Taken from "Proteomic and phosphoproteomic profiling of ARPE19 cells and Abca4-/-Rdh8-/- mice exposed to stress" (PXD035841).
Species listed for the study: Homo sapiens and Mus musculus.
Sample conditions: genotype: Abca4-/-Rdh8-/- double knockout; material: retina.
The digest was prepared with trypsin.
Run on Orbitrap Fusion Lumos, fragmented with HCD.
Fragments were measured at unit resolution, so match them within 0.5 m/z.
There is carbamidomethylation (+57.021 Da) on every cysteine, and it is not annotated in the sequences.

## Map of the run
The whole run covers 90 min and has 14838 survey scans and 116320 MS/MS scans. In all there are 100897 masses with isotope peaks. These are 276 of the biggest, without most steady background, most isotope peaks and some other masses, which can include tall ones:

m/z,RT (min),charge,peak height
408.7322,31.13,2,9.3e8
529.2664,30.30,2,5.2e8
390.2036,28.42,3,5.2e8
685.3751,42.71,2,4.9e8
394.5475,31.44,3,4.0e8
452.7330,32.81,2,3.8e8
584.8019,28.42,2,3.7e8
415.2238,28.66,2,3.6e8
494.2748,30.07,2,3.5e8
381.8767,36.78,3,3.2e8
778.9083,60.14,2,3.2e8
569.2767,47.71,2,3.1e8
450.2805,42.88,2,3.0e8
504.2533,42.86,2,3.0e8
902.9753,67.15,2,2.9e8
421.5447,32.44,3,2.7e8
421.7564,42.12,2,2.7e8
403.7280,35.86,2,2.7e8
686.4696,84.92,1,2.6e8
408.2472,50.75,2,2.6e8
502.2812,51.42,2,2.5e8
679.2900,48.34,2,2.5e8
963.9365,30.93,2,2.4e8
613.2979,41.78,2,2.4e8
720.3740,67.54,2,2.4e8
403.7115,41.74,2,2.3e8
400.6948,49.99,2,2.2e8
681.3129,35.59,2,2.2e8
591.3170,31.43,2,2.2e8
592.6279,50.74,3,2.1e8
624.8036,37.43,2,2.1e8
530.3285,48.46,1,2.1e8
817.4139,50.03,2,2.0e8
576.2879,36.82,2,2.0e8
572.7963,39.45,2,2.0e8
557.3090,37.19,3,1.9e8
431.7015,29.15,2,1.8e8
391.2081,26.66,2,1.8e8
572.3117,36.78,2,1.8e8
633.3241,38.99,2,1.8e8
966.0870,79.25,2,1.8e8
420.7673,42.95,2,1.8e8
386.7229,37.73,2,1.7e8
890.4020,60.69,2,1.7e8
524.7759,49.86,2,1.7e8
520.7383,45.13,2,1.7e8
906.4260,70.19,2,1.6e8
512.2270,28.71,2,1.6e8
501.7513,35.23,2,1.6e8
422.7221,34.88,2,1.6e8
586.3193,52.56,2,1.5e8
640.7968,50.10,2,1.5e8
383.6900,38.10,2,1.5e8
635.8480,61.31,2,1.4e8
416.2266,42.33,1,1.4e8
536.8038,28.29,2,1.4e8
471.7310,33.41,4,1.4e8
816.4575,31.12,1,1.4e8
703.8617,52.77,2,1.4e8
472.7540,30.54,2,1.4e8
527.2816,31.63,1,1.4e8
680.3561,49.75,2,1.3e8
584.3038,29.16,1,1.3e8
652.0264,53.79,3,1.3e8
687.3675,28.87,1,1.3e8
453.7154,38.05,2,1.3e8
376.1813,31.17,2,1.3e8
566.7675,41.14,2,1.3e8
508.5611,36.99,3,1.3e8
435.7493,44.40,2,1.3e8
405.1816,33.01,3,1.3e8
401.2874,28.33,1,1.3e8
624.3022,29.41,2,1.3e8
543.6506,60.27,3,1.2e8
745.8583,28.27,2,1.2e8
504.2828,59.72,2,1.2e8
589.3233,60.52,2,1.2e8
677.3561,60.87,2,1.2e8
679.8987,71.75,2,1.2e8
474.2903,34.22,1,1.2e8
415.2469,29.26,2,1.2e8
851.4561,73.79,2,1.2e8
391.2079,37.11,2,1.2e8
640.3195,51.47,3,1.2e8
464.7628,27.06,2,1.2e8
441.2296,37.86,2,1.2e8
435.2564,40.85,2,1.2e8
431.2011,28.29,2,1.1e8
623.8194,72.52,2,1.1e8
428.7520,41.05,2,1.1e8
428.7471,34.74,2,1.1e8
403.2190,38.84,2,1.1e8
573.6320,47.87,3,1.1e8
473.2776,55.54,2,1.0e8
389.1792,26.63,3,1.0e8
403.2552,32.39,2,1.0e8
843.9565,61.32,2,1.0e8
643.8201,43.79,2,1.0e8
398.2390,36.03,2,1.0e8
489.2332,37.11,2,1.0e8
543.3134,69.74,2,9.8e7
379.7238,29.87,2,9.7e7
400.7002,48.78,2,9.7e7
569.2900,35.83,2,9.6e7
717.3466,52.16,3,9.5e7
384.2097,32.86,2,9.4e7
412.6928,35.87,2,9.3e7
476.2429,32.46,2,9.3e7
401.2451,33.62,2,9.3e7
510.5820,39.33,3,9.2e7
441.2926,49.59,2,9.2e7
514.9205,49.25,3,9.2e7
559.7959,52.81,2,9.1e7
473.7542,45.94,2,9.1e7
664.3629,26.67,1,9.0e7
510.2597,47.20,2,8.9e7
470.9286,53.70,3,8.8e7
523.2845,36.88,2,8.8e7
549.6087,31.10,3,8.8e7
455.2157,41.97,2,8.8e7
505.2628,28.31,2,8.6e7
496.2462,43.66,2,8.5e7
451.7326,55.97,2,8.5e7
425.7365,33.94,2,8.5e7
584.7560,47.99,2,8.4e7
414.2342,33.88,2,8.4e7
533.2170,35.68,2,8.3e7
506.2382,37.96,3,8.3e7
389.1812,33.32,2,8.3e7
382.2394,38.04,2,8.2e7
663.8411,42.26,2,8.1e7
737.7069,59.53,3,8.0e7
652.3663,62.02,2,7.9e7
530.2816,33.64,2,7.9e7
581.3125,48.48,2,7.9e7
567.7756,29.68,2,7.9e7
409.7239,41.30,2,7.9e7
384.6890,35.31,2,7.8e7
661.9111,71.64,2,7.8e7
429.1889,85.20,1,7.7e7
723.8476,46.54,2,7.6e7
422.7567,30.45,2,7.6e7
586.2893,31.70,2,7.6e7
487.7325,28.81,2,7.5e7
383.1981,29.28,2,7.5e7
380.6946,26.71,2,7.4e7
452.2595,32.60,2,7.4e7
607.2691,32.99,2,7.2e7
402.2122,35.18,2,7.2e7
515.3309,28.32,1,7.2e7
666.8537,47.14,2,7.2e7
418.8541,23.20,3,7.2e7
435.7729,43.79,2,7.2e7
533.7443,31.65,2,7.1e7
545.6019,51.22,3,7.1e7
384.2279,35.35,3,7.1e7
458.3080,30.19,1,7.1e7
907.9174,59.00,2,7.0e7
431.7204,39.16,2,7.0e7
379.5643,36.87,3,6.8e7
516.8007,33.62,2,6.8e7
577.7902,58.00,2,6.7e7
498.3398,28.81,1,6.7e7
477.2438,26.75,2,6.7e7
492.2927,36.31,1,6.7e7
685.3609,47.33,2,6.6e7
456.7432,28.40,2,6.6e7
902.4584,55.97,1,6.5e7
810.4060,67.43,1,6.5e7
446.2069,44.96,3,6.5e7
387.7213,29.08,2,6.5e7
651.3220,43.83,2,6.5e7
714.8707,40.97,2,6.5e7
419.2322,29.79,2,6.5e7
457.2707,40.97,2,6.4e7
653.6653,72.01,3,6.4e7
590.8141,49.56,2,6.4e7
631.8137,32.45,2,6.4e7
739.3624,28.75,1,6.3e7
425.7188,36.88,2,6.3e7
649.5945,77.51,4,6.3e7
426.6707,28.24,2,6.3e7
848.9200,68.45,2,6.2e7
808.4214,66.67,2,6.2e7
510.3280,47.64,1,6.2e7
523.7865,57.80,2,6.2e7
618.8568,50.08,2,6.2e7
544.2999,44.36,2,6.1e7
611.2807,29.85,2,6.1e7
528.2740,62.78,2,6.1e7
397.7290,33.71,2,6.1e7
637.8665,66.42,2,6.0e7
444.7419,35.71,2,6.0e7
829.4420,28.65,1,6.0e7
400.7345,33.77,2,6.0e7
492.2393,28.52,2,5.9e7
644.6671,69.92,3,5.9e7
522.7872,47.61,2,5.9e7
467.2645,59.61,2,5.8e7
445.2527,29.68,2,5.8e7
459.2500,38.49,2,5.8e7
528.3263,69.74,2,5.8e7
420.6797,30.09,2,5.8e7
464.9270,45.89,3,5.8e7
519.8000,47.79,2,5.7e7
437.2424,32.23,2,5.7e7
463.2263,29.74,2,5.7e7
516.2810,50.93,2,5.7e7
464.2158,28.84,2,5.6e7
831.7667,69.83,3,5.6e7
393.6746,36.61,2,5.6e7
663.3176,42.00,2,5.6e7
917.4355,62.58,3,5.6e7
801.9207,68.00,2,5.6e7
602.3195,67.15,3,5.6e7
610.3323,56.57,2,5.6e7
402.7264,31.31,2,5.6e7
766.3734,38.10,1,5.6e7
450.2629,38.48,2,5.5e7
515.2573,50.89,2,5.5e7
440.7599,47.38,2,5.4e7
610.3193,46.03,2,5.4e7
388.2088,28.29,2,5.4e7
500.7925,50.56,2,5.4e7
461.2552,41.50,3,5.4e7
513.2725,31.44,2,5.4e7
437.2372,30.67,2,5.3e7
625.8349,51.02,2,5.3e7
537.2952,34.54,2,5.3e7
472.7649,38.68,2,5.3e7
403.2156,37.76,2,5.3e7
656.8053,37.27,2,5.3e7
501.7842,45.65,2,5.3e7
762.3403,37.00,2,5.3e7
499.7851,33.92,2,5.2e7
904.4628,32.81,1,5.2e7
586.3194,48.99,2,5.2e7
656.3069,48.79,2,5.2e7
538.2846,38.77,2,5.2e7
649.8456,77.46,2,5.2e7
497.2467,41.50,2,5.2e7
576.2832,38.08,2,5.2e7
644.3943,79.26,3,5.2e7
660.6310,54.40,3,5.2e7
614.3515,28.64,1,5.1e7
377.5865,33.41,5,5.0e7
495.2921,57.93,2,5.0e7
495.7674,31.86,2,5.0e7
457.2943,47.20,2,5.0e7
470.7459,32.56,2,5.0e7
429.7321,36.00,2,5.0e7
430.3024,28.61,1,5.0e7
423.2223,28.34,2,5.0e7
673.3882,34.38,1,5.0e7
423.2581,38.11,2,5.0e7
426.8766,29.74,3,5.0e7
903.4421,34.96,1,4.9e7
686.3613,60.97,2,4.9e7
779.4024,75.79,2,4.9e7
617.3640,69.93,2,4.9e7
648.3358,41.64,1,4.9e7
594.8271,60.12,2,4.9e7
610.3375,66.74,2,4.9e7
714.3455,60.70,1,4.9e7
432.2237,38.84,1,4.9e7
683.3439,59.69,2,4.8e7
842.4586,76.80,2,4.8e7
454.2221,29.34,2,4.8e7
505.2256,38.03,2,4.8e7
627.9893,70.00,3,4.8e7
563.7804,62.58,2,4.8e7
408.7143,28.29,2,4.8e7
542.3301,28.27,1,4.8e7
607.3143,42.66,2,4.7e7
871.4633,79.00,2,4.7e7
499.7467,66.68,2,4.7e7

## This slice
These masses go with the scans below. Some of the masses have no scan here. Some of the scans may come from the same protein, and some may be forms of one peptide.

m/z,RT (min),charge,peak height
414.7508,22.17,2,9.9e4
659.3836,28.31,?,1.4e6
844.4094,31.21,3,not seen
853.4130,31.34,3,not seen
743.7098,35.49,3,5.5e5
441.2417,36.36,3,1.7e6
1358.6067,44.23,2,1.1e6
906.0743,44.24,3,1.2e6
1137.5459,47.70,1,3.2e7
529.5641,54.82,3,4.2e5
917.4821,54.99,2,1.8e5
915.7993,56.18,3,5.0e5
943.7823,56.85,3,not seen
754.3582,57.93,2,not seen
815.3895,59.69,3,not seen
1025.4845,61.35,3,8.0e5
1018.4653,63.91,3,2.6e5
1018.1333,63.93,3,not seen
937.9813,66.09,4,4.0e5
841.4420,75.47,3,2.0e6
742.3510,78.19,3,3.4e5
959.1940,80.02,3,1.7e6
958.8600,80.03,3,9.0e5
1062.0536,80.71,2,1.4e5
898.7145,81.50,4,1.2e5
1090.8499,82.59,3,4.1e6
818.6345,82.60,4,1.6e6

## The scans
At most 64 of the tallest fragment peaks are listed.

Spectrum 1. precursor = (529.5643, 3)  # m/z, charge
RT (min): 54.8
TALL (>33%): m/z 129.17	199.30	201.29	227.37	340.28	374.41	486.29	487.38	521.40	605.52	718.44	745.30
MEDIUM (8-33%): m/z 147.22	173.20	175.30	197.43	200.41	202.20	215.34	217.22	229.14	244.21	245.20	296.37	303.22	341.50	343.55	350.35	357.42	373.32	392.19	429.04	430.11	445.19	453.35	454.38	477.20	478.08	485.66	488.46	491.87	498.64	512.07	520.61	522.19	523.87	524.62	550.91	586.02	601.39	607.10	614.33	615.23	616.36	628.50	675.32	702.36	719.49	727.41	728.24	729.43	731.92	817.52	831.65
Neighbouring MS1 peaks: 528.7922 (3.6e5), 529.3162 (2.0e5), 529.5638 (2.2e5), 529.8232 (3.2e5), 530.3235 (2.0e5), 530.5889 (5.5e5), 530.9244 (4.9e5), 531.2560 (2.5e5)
Assignments: {"y1": 175.30, "a2": 217.22, "b2": 245.20, "y2": 303.22, "y3": 374.41, "b7 2+": 429.04, "b8 2+": 486.29, "y4": 487.38, "y4 iso1": 488.46, "prec-H2O 3+": 523.87, "b9 2+": 550.91, "y5": 616.36, "b5": 628.50, "b6": 727.41}
Peptide matches:
  DEMHDVEDELAQR | 99%
Protein: Gamma-adducin (Add3, Q9QYB5)

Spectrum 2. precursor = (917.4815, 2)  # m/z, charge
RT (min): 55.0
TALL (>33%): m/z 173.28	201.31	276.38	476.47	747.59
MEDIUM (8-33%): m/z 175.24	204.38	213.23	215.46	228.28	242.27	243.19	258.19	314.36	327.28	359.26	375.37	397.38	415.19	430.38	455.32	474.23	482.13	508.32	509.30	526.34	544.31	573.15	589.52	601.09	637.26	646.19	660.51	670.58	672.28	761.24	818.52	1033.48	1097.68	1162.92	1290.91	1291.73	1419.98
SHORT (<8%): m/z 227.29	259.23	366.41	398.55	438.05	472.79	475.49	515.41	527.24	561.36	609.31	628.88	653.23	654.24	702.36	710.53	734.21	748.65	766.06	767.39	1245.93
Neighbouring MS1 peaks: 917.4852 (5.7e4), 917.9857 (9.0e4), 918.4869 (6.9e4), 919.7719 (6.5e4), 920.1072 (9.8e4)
Assignments: {"a2": 173.28, "y1": 175.24, "b2": 201.31, "y2": 276.38, "b3": 314.36, "y3": 375.37, "b4-H2O": 397.38, "b4": 415.19, "y9 2+": 474.23, "y4": 476.47, "b5-H2O": 526.34, "b5-H2O iso1": 527.24, "b5": 544.31, "y11-H2O 2+": 573.15, "y5": 589.52, "y12 2+": 646.19, "y6": 660.51, "b6": 672.28, "y13 2+": 710.53, "y7": 747.59, "y7 iso1": 748.65, "y14 2+": 761.24, "y8": 818.52, "y10": 1033.48, "y11": 1162.92, "b12": 1245.93, "y12": 1290.91, "y12 iso1": 1291.73, "y13": 1419.98}
Peptide matches:
  SILTEQESQASAITVTR | 99%
Protein: Mitochondrial Rho GTPase 1 (Rhot1, Q8BG51)

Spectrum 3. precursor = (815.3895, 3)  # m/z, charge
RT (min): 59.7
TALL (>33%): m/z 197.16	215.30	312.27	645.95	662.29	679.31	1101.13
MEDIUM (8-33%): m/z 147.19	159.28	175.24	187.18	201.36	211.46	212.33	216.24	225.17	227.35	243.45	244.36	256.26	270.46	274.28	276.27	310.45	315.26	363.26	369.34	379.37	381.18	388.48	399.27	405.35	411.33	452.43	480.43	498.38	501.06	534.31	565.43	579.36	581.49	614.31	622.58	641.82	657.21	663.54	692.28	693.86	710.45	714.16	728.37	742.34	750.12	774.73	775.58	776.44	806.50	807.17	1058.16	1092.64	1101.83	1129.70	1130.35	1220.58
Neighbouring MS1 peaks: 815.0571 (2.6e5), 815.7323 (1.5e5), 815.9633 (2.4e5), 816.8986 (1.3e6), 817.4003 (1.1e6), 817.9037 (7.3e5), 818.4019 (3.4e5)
Assignments: {"y1": 175.24, "a2": 215.30, "b2-H2O": 225.17, "y2": 276.27, "b3-H2O": 312.27, "b4-H2O": 399.27, "y3": 405.35, "y4": 534.31, "y5": 662.29, "b13 2+": 714.16, "y12 2+": 750.12, "y6": 775.58, "y13 2+": 806.50, "y19 2+": 1101.13}
Peptide matches:
  ELSSAESQLHDTQELLQEETR picked at isotope +1 | 70%
  ELSSAESQLHDTQ(deam)ELLQEETR | 5%
  ELSSAESQ(deam)LHDTQELLQEETR | 5%
  other | 20%
Protein: Myosin-14 (Myh14, Q6URW6)

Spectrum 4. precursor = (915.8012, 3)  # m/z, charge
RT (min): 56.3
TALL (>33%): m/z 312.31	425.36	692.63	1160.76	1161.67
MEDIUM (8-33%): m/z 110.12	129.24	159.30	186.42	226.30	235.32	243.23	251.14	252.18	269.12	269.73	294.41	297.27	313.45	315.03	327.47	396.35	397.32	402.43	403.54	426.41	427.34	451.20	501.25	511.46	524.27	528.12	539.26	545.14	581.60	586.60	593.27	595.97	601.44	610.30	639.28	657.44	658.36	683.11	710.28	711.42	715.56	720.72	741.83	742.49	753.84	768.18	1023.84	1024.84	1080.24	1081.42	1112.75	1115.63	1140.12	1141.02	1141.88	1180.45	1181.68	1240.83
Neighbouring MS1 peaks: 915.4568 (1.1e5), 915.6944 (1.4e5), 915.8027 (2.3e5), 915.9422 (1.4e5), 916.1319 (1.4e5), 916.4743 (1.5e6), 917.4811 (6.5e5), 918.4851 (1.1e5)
Assignments: {"H immonium": 110.12, "y1-H2O": 129.24, "b3": 312.31, "b4": 425.36, "b4 iso1": 426.41, "y5": 581.60, "b17 3+": 601.44, "y6": 710.28, "b14 2+": 753.84, "y21 2+": 1160.76}
Peptide matches:
  SSHLPTEVTEKPQAVPVSFEFSEAK picked at isotope +1 | 45%
  other | 55%
Protein: Microtubule-associated protein 1B (Map1b, P14873), if the peptide is right

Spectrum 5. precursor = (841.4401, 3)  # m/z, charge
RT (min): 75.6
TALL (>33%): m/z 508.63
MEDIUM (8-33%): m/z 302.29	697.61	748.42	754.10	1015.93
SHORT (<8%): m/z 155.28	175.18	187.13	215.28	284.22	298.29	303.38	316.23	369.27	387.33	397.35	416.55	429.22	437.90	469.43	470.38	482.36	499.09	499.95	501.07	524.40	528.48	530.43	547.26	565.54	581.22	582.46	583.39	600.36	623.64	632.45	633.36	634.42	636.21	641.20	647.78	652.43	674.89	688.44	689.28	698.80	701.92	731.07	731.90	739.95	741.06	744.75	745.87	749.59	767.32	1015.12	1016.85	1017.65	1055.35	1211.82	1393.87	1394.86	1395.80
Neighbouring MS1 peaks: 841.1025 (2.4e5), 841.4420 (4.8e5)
Assignments: {"y1": 175.18, "a2": 187.13, "b2": 215.28, "b3-H2O": 284.22, "b3": 302.29, "b4-H2O": 397.35, "y9 2+": 508.63, "b5": 528.48, "y4": 547.26, "y5": 634.42, "b13 2+": 697.61, "y6": 748.42, "y6 iso1": 749.59, "b14 2+": 754.10, "y9": 1015.93, "y9 iso1": 1016.85, "y22 2+": 1211.82, "b13": 1393.87, "b13 iso1": 1394.86}
Peptide matches:
  VDSILLTHIGDDNLPGINSMLQR picked at isotope +1 | 70%
  VDSILLTHIGDDNLPGIN(deam)SMLQR | 10%
  VDSILLTHIGDDN(deam)LPGINSMLQR | 5%
  other | 15%
Protein: Microtubule-associated protein 1B (Map1b, P14873)

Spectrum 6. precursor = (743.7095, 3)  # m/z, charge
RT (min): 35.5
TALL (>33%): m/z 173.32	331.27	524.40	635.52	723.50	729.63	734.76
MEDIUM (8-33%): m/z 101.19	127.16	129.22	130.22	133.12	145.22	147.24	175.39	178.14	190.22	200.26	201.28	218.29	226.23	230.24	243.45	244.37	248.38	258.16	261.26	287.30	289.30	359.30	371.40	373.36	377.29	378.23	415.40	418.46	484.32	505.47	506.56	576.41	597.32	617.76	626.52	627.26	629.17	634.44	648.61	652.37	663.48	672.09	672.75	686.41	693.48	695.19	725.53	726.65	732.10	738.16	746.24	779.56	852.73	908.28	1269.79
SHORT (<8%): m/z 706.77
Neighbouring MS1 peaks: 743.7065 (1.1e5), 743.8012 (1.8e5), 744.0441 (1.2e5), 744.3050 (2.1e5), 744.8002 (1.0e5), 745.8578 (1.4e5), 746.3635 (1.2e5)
Assignments: {"y1-H2O": 129.22, "a2": 145.22, "y1": 147.24, "b2": 173.32, "b3-H2O": 226.23, "b3": 244.37, "y3": 331.27, "b4": 415.40, "y4": 418.46, "y5": 505.47, "y6": 576.41, "y13 2+": 629.17, "y14 2+": 693.48, "b14 2+": 706.77, "prec-H2O 3+": 738.16, "y16 2+": 779.56, "y19 2+": 908.28}
Peptide matches:
  TAAK(carb)GEATAERPGEAAVASSPSK | 90%
Protein: Myristoylated alanine-rich C-kinase substrate (Marcks, P26645)

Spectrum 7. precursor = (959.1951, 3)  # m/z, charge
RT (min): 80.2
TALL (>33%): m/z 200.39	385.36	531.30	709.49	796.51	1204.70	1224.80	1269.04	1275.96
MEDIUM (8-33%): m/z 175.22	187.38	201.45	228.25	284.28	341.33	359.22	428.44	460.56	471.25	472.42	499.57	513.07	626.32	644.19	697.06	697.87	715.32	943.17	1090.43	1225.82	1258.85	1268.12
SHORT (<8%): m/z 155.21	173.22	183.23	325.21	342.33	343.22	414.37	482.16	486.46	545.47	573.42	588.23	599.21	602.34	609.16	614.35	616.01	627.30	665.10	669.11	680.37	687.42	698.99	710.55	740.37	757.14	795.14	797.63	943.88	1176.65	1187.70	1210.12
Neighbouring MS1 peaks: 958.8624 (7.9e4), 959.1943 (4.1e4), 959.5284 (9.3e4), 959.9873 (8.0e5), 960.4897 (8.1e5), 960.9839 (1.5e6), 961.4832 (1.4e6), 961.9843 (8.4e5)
Assignments: nothing assigned
Peptide matches: none found

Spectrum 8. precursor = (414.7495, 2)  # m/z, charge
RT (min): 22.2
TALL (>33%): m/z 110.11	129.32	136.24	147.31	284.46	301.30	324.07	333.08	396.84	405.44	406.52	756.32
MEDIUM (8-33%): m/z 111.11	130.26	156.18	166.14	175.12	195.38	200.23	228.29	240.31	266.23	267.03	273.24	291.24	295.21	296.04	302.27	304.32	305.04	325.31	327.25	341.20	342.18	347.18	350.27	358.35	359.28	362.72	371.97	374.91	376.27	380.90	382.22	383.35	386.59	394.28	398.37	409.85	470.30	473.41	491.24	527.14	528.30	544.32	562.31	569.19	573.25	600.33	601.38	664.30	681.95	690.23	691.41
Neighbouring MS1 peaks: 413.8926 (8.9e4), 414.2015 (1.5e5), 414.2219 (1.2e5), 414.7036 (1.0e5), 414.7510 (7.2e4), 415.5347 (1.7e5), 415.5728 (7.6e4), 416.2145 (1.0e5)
Assignments: {"y1-H2O": 129.32, "y1": 147.31, "a2": 200.23, "b2": 228.29, "y3": 301.30, "b3": 327.25, "y4": 358.35, "prec-H2O 2+": 405.44, "y7": 601.38}
Peptide matches:
  KVVGSGGPK | 40%
  ARKGGGGPK picked at isotope +1 | 20%
  NLKPAASK | 10%
  other | 30%
The fragments do not clearly separate these candidates.
Protein: HEAT repeat-containing protein 1 (Heatr1, G3X9B1), if the peptide is right

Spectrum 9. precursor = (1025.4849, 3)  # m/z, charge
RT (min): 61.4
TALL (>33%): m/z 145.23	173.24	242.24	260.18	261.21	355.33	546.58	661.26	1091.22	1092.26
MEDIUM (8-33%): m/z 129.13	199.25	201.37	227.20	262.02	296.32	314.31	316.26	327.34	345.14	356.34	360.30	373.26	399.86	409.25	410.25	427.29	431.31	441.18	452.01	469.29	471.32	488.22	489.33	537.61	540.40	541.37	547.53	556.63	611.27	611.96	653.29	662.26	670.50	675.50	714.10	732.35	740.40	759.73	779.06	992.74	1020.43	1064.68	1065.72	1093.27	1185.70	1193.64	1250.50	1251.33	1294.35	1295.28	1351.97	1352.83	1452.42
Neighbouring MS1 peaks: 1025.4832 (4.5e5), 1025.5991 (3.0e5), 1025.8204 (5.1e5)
Assignments: {"y1-H2O": 129.13, "a2": 145.23, "b2": 173.24, "b3-H2O": 242.24, "b3": 260.18, "y2": 261.21, "b4-H2O": 355.33, "y3": 360.30, "b4": 373.26, "y4": 431.31, "b5": 488.22, "y5 or y10 2+": 546.58, "y6": 675.50, "y14 2+": 759.73, "b15 2+": 779.06, "y20 2+": 1064.68, "y23 2+": 1250.50}
Peptide matches:
  TASIDSNQEPYAHAAPESIPATFEDAVNK picked at isotope +1 | 35%
  TASIDSNQ(deam)EPYAHAAPESIPATFEDAVNK | 15%
  TASIDSN(deam)QEPYAHAAPESIPATFEDAVNK | 5%
  other | 45%
Protein: NAD-dependent malic enzyme, mitochondrial (Me2, Q99KE1), if the peptide is right

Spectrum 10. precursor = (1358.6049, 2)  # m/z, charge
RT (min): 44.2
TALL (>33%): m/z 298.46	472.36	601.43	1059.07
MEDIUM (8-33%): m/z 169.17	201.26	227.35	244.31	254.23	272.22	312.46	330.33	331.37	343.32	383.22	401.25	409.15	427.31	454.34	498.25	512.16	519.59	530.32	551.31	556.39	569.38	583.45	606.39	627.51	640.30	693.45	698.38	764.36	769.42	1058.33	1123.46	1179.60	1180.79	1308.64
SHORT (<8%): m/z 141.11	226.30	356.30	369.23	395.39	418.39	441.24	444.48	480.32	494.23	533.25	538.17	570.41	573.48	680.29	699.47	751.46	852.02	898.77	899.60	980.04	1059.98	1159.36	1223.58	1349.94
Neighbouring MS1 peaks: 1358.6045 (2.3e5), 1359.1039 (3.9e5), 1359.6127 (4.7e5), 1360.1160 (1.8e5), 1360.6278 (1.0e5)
Assignments: {"b2": 201.26, "y2-H2O": 226.30, "y2 or a3": 244.31, "b3-H2O": 254.23, "b3": 272.22, "b4-H2O": 383.22, "b4": 401.25, "y4": 418.39, "b5-H2O": 454.34, "b5": 472.36, "a6": 573.48, "b6-H2O": 583.45, "b6": 601.43, "y6": 606.39, "b7-H2O": 680.29, "y7": 693.45, "b7": 698.38, "b7 iso1": 699.47, "b8-H2O": 751.46, "y8": 764.36, "b8": 769.42, "y23 2+": 1058.33, "y13": 1179.60, "y13 iso1": 1180.79, "y14": 1308.64}
Peptide matches:
  EAAEAEPAEPSSPAAEAEGASASSTSSPK | 99%
Protein: Myristoylated alanine-rich C-kinase substrate (Marcks, P26645)

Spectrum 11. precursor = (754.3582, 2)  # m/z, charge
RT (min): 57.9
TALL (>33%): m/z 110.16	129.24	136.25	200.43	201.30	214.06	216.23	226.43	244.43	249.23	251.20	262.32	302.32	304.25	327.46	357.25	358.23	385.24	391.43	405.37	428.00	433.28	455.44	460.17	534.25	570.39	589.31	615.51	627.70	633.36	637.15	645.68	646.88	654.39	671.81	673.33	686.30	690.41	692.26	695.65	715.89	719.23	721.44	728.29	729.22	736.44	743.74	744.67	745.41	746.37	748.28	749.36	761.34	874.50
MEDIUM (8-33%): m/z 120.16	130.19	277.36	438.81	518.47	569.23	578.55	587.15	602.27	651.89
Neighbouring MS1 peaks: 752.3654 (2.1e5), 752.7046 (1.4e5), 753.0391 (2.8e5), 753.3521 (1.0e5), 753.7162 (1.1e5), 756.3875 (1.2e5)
Assignments: {"b3": 304.25, "y4": 405.37, "b4": 433.28, "y5": 518.47, "b5": 534.25, "b6 or y6": 633.36, "y7": 761.34, "y8 or b8": 874.50}
Peptide matches:
  MGDETVLQDLSGNK picked at isotope +1 | 99%
Protein: G-protein coupled receptor 179 (Gpr179, E9PY61)

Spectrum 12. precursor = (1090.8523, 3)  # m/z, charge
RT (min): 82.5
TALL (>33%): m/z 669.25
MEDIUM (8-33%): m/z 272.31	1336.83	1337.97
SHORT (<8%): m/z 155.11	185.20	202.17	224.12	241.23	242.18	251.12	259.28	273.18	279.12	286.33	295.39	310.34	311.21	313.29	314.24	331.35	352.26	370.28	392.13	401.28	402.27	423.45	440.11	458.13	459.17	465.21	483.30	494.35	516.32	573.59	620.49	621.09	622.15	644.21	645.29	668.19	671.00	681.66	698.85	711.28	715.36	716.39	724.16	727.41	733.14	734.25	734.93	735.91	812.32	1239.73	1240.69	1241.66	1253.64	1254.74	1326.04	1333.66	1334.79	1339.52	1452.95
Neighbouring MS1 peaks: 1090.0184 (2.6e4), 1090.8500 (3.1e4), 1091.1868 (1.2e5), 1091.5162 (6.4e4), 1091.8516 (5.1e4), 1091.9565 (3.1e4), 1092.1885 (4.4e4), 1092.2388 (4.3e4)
Assignments: {"a2": 251.12, "y2": 272.31, "b2": 279.12, "b3": 392.13, "y3": 401.28, "y3 iso1": 402.27, "y11 2+": 620.49, "y12 2+": 669.25, "y6": 715.36, "y6 iso1": 716.39, "y13 2+": 733.14, "y11": 1239.73, "y11 iso1": 1240.69, "y12": 1336.83}
Peptide matches:
  DYLGDFIEHYAQLGPSQPPDLAQAQDEPR | 98%
Protein: Transcriptional activator protein Pur-alpha (Pura, P42669)

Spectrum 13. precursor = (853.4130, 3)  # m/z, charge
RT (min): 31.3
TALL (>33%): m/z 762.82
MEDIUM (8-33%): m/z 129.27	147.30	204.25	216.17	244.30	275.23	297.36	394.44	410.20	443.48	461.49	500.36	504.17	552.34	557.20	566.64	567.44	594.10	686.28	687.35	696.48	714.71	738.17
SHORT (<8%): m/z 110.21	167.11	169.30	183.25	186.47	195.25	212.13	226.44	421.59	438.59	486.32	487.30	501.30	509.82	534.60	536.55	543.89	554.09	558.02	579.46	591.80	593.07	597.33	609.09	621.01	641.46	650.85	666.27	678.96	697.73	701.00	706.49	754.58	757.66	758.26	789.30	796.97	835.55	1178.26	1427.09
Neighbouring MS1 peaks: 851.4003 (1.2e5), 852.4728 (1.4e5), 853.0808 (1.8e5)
Assignments: {"H immonium": 110.21, "y1-H2O": 129.27, "y1": 147.30, "y2": 204.25, "a2": 216.17, "b2": 244.30, "y3": 275.23, "y5": 443.48, "b8 2+": 461.49, "y6": 500.36, "y7 or y12-H2O 2+": 557.20, "y13-H2O 2+": 621.01, "b12-H2O 2+": 641.46, "y8": 686.28, "b6": 696.48, "b13 2+": 714.71, "b21 3+": 738.17, "b14 2+": 758.26, "y16 2+": 762.82}
Peptide matches:
  NEGHEEKPLPPAQSQTQEGGPAAGK picked at isotope +1 | 50%
  NEGHEEKPLPPAQ(deam)SQTQEGGPAAGK | 15%
  other | 35%
Protein: Microtubule-associated protein 6 (Map6, Q7TSJ2), if the peptide is right

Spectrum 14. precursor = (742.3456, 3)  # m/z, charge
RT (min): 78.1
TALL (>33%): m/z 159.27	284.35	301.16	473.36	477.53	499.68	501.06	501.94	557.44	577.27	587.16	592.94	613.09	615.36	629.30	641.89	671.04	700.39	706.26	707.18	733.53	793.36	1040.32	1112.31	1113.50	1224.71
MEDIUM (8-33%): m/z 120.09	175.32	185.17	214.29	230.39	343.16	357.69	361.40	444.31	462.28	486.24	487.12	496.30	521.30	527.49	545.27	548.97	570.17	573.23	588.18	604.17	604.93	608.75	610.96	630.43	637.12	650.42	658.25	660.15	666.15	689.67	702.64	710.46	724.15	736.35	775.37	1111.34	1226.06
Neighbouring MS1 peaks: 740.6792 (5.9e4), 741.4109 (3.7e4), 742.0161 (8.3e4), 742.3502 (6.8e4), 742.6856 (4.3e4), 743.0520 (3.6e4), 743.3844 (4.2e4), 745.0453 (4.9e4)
Assignments: {"F immonium": 120.09, "W immonium": 159.27, "y1": 175.32, "b2": 301.16, "y3-H2O": 343.16, "y3": 361.40, "y4": 462.28, "b4": 545.27, "b9-H2O 2+": 548.97, "y5": 577.27, "y11 2+": 613.09, "b11 2+": 637.12, "b5": 658.25, "y6": 706.26, "prec-H2O 3+": 736.35, "y7": 793.36, "y9": 1040.32, "y10": 1111.34, "y11": 1224.71}
Peptide matches:
  WNPFIDN(deam)IIASCSEDTSVR | 55%
  WNPFIDNIIASCSEDTSVR picked at isotope +1 | 30%
  other | 15%
Protein: Coronin-2B (Coro2b, Q8BH44)

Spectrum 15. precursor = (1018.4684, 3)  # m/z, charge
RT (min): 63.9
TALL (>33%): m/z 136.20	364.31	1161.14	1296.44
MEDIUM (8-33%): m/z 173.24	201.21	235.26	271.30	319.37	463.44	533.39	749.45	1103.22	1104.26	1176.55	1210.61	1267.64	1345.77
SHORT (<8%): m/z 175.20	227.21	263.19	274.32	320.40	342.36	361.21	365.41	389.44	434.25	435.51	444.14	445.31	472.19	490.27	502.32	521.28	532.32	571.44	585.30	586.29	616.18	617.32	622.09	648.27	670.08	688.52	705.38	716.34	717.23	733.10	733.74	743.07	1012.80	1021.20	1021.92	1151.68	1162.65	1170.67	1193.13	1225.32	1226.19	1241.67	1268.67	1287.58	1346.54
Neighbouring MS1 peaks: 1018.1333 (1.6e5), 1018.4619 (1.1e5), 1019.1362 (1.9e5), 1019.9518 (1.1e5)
Assignments: {"Y immonium": 136.20, "a2": 173.24, "y1": 175.20, "b2": 201.21, "b3": 364.31, "b3 iso1": 365.41, "y3": 389.44, "b4-H2O": 445.31, "b4": 463.44, "b5-H2O": 502.32, "y5": 533.39, "b6-NH3": 617.32, "y13 2+": 743.07, "y21 2+": 1161.14, "y22 2+": 1210.61, "y23 2+": 1267.64, "y24 2+": 1296.44, "y25 2+": 1345.77}
Peptide matches:
  SIYVGNVDYGATAEELEAHFHGCGSVN(deam)R | 25%
  other | 75%
Protein: Polyadenylate-binding protein 2 (Pabpn1, Q8CCS6) (or a close relative), if the peptide is right

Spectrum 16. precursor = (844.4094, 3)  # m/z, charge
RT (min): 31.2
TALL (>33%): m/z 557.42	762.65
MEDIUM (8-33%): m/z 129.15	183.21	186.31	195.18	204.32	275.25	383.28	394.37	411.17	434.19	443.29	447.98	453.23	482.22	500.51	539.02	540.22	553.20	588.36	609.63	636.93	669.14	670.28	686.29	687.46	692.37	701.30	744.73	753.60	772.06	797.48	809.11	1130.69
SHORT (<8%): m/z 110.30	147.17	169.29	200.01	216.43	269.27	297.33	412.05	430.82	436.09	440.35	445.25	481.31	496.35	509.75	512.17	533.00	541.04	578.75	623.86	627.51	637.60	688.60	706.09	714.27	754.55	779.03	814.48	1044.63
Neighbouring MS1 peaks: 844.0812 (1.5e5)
Assignments: {"H immonium": 110.30, "y1-H2O": 129.15, "y1": 147.17, "y2-H2O": 186.31, "y2": 204.32, "y3": 275.25, "a4": 383.28, "b4": 411.17, "b4 iso1": 412.05, "y5": 443.29, "b8 2+": 447.98, "y6-H2O": 482.22, "y6": 500.51, "b10 2+": 553.20, "y7": 557.42, "b12 2+": 636.93, "b6": 669.14, "y8": 686.29, "b13-H2O 2+": 692.37, "b13 2+": 701.30, "y15 2+": 714.27, "b14 2+": 744.73, "y16 2+": 762.65, "b7 or y9-NH3": 797.48, "b15 2+": 809.11, "y9": 814.48, "y12": 1130.69}
Peptide matches:
  SEGHEEKPLPPAQ(deam)SQTQEGGPAAGK | 50%
  SEGHEEKPLPPAQSQTQEGGPAAGK picked at isotope +1 | 40%
  SEGHEEKPLPPAQSQ(deam)TQEGGPAAGK | 5%
Protein: Microtubule-associated protein 6 (Map6, Q7TSJ2)

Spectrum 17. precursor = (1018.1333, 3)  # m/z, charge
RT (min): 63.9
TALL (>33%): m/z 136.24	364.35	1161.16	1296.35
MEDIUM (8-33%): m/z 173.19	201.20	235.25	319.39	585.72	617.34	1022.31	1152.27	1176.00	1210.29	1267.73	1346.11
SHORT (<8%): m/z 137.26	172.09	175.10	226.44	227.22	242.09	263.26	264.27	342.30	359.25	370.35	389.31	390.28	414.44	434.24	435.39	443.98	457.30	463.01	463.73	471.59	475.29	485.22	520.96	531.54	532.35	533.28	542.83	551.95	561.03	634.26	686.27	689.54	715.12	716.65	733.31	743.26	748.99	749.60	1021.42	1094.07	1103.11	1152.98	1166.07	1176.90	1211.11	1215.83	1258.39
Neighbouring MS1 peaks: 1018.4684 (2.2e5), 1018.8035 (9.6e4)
Assignments: {"Y immonium": 136.24, "a2": 173.19, "y1": 175.10, "b2": 201.20, "b3": 364.35, "y4": 475.29, "y5": 532.35, "y10 2+": 585.72, "b6-NH3": 617.34, "b6": 634.26, "b7": 733.31, "y19 2+": 1021.42, "y20 2+": 1103.11, "y22 2+": 1210.29}
Peptide matches:
  SIYVGNVDYGATAEELEAHFHGCGSVNR | 99%
Protein: Polyadenylate-binding protein 2 (Pabpn1, Q8CCS6) (or a close relative)

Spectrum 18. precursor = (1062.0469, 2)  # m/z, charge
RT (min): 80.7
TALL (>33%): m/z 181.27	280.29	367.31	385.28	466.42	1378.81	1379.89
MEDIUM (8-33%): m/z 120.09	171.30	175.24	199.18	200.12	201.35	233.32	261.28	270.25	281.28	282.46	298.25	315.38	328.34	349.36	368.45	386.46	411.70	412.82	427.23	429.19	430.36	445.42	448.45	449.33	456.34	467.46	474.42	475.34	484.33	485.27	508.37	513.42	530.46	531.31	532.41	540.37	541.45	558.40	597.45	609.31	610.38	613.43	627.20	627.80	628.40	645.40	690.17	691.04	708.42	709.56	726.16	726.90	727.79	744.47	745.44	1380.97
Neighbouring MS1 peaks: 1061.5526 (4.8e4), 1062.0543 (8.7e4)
Assignments: {"F immonium": 120.09, "y1": 175.24, "a2": 233.32, "b2": 261.28, "y2-H2O": 270.25, "y3-H2O": 456.34, "y3": 474.42, "a5": 530.46, "b5-H2O": 540.37, "b5": 558.40, "b6": 645.40, "y5 or y11 2+": 690.17, "b7": 744.47, "y11": 1379.89, "y11 iso1": 1380.97}
Peptide matches:
  LFPTVSVPSNLN(deam)YSEWLR | 50%
  LFPTVSVPSN(deam)LNYSEWLR | 10%
  LFPTVSVPSNLNYSEWLR picked at isotope +1 | 5%
  other | 35%
Protein: Kinectin (Ktn1, Q61595), if the peptide is right

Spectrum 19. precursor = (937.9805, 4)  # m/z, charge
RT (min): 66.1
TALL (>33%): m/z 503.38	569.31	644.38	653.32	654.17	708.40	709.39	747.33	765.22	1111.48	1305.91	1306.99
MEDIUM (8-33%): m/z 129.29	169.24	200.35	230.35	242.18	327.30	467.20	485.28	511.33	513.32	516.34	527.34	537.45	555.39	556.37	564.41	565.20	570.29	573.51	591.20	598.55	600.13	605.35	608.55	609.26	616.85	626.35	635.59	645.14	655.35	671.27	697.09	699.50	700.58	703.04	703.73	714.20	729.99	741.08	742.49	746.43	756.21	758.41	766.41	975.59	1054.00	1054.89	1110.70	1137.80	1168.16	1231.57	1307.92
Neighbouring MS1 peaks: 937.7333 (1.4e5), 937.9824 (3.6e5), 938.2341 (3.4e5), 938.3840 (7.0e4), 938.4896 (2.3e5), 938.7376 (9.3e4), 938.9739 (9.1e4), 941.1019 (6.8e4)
Assignments: {"y1-H2O": 129.29, "b2": 230.35, "b5": 503.38, "y10 2+": 569.31, "b13 2+": 573.51, "y5": 605.35, "b15 2+": 644.38, "y12 2+ or b7-H2O": 653.32, "b7": 671.27, "b16 2+": 708.40, "y22 3+": 741.08, "y6": 742.49, "b8": 758.41, "b17 2+": 765.22, "y21 2+": 1054.00, "y22 2+": 1110.70, "y10": 1137.80, "y24 2+": 1231.57, "y12": 1305.91, "y12 iso1": 1306.99}
Peptide matches:
  TKGDTPASAASTGAAQIISAAGDTLSVPAPAVQHEDTIK picked at isotope +1 | 80%
  TKGDTPASAASTGAAQ(deam)IISAAGDTLSVPAPAVQHEDTIK | 5%
  other | 15%
Deamidation and a 13C precursor both add about 1 Da.
Protein: MICOS complex subunit Mic60 (Immt, Q8CAQ8)

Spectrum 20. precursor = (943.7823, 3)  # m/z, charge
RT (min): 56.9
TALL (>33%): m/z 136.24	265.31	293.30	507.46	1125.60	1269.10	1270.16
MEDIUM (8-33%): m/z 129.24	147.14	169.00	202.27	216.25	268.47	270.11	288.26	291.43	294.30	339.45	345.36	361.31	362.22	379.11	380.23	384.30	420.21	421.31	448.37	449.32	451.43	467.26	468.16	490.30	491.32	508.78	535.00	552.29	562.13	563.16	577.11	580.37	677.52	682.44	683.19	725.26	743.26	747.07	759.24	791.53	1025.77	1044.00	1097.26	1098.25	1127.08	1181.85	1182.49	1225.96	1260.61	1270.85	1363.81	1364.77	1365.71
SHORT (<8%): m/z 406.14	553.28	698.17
Assignments: {"y1-H2O": 129.24, "Y immonium": 136.24, "y1": 147.14, "y2-H2O": 216.25, "a2": 265.31, "y3": 291.43, "b2": 293.30, "y7 2+": 339.45, "b3-H2O": 362.22, "b3": 380.23, "y4": 420.21, "b4-H2O": 449.32, "b4": 467.26, "y5-NH3": 490.30, "y5": 507.46, "b5": 580.37, "y7": 677.52, "y14 2+": 682.44, "b6": 743.26, "y8": 791.53, "y10": 1025.77, "y20 2+": 1044.00, "y21 2+": 1125.60, "y22 2+": 1182.49, "y23 2+": 1225.96, "y24 2+": 1269.10, "y14": 1363.81, "y14 iso1": 1364.77}
Peptide matches:
  YESSLYSQ(deam)EYSKPAVASFNGLSEGSK | 40%
  YESSLYSQEYSKPAVASFN(deam)GLSEGSK | 30%
  YESSLYSQEYSKPAVASFNGLSEGSK picked at isotope +1 | 20%
  other | 10%
Protein: Microtubule-associated protein 1B (Map1b, P14873)

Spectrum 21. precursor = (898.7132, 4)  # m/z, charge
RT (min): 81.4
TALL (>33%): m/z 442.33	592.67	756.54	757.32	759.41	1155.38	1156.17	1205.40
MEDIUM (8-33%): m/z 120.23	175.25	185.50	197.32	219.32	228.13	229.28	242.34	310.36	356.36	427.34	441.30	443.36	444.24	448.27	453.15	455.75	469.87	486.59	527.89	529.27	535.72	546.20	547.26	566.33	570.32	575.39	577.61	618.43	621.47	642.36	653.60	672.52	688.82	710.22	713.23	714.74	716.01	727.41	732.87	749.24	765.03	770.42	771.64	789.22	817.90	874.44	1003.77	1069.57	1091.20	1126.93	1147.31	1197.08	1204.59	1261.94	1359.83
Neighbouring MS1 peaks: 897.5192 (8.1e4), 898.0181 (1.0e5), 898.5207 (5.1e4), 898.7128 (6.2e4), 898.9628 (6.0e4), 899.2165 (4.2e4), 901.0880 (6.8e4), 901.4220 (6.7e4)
Assignments: {"F immonium": 120.23, "y1": 175.25, "y4": 442.33, "y5": 529.27, "y6": 642.36, "y20 3+": 713.23, "b7": 727.41, "y7": 770.42, "b8": 874.44, "y19 2+": 1003.77, "y21 2+": 1126.93, "y22 2+": 1155.38, "y23 2+": 1204.59}
Peptide matches:
  QLSPTEAFPVLVGDMDNSGSLNAQVIHQLSPGLR picked at isotope +1 | 20%
  QLSPTEAFPVLVGDMDNSGSLN(deam)AQVIHQLSPGLR | 20%
  QLSPTEAFPVLVGDMDNSGSLNAQ(deam)VIHQLSPGLR | 20%
  QLSPTEAFPVLVGDMDN(deam)SGSLNAQVIHQLSPGLR | 15%
  other | 25%
Protein: Mitochondrial import receptor subunit TOM40 homolog (Tomm40, Q9QYA2), if the peptide is right

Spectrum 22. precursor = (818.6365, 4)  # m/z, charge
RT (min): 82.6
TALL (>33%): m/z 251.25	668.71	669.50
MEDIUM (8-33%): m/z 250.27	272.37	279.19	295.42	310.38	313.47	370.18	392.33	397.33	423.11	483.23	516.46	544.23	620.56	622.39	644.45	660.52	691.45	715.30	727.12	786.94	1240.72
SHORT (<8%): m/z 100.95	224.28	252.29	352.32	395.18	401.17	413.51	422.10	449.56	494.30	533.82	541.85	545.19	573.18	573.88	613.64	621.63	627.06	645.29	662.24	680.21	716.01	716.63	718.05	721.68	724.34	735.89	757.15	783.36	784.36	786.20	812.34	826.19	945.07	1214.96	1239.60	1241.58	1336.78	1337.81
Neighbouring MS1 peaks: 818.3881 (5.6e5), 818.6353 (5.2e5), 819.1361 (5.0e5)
Assignments: {"a2": 251.25, "y2": 272.37, "b2": 279.19, "b3": 392.33, "y3": 401.17, "y4": 516.46, "y11 2+": 620.56, "y5": 644.45, "y5 iso1": 645.29, "y12 2+": 668.71, "y6": 715.30, "b12 2+": 727.12, "b14 2+": 812.34, "b22 2+": 1214.96, "y11": 1239.60, "y12": 1336.78}
Peptide matches:
  DYLGDFIEHYAQLGPSQPPDLAQAQDEPR picked at isotope +1 | 35%
  DYLGDFIEHYAQ(deam)LGPSQPPDLAQAQDEPR | 25%
  DYLGDFIEHYAQLGPSQ(deam)PPDLAQAQDEPR | 15%
  other | 25%
Protein: Transcriptional activator protein Pur-alpha (Pura, P42669), if the peptide is right

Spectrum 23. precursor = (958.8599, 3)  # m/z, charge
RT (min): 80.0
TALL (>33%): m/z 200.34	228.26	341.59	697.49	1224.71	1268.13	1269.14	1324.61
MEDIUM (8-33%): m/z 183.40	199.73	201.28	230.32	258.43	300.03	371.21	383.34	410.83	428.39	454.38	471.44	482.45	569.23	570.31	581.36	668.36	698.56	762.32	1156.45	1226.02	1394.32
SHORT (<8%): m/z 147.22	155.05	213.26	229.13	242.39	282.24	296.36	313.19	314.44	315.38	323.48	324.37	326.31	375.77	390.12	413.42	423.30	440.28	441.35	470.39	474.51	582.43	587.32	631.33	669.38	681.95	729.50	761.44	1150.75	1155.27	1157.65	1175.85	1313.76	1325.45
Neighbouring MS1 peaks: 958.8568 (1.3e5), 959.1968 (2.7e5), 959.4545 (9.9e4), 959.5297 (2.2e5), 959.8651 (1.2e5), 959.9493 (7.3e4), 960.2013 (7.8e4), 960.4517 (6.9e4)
Assignments: {"y1": 147.22, "a2": 200.34, "b2": 228.26, "y2-H2O": 242.39, "b3-NH3": 324.37, "b4": 428.39, "y4-NH3": 454.38, "y4": 471.44, "y6": 697.49, "y6 iso1": 698.56, "y10-NH3": 1150.75, "y21 2+": 1175.85, "y23 2+": 1268.13, "y24 2+": 1324.61}
Peptide matches:
  NLISPDLGVVFLNVPENLKDPEPNIK | 90%
Protein: Microtubule-associated protein 1B (Map1b, P14873)

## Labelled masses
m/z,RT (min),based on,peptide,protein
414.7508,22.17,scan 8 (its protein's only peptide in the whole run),KVVGSGGPK (only a guess),"Heatr1, if the peptide is right (rests on one peptide)"
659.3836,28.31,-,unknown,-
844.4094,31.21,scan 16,SEGHEEKPLPPAQ(deam)SQTQEGGPAAGK (modification uncertain),Map6
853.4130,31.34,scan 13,NEGHEEKPLPPAQSQTQEGGPAAGK picked at isotope +1 (only a guess),"Map6, if the peptide is right"
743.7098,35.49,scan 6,TAAK(carb)GEATAERPGEAAVASSPSK,Marcks
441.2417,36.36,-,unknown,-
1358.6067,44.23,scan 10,EAAEAEPAEPSSPAAEAEGASASSTSSPK,Marcks
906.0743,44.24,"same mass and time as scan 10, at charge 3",EAAEAEPAEPSSPAAEAEGASASSTSSPK,Marcks
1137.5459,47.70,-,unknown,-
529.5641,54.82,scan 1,DEMHDVEDELAQR,Add3
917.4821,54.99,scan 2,SILTEQESQASAITVTR,Rhot1
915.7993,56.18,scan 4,SSHLPTEVTEKPQAVPVSFEFSEAK picked at isotope +1 (only a guess),"Map1b, if the peptide is right"
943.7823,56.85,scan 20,YESSLYSQ(deam)EYSKPAVASFNGLSEGSK (modification uncertain),Map1b
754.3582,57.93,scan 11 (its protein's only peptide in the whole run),MGDETVLQDLSGNK picked at isotope +1,Gpr179 (rests on one peptide)
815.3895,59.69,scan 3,ELSSAESQLHDTQELLQEETR picked at isotope +1 (modification uncertain),Myh14
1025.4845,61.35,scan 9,TASIDSNQEPYAHAAPESIPATFEDAVNK picked at isotope +1 (only a guess),"Me2, if the peptide is right"
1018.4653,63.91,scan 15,SIYVGNVDYGATAEELEAHFHGCGSVN(deam)R (only a guess),"Pabpn1 (or a close relative), if the peptide is right"
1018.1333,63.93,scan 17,SIYVGNVDYGATAEELEAHFHGCGSVNR,Pabpn1 (or a close relative)
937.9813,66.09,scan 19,TKGDTPASAASTGAAQIISAAGDTLSVPAPAVQHEDTIK picked at isotope +1 (uncertain),Immt
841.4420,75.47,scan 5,VDSILLTHIGDDNLPGINSMLQR picked at isotope +1 (modification uncertain),Map1b
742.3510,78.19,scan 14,WNPFIDN(deam)IIASCSEDTSVR (modification uncertain),Coro2b
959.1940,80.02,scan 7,unknown,-
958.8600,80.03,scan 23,NLISPDLGVVFLNVPENLKDPEPNIK,Map1b
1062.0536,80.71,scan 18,LFPTVSVPSNLN(deam)YSEWLR (only a guess),"Ktn1, if the peptide is right"
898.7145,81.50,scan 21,QLSPTEAFPVLVGDMDNSGSLNAQVIHQLSPGLR picked at isotope +1 (only a guess),"Tomm40, if the peptide is right"
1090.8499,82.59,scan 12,DYLGDFIEHYAQLGPSQPPDLAQAQDEPR,Pura
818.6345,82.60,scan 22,DYLGDFIEHYAQLGPSQPPDLAQAQDEPR picked at isotope +1 (only a guess),"Pura, if the peptide is right"

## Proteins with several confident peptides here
- Scans 5, 20 and 23: 3 peptides of Microtubule-associated protein 1B (Map1b, P14873). These scans cover residues 304-326, 348-373 and 1162-1187 of its 2464 residues. Scan 4 may belong here too.
- Scans 6 and 10: 2 peptides of Myristoylated alanine-rich C-kinase substrate (Marcks, P26645). These scans cover residues 8-30 and 102-130 of its 309 residues.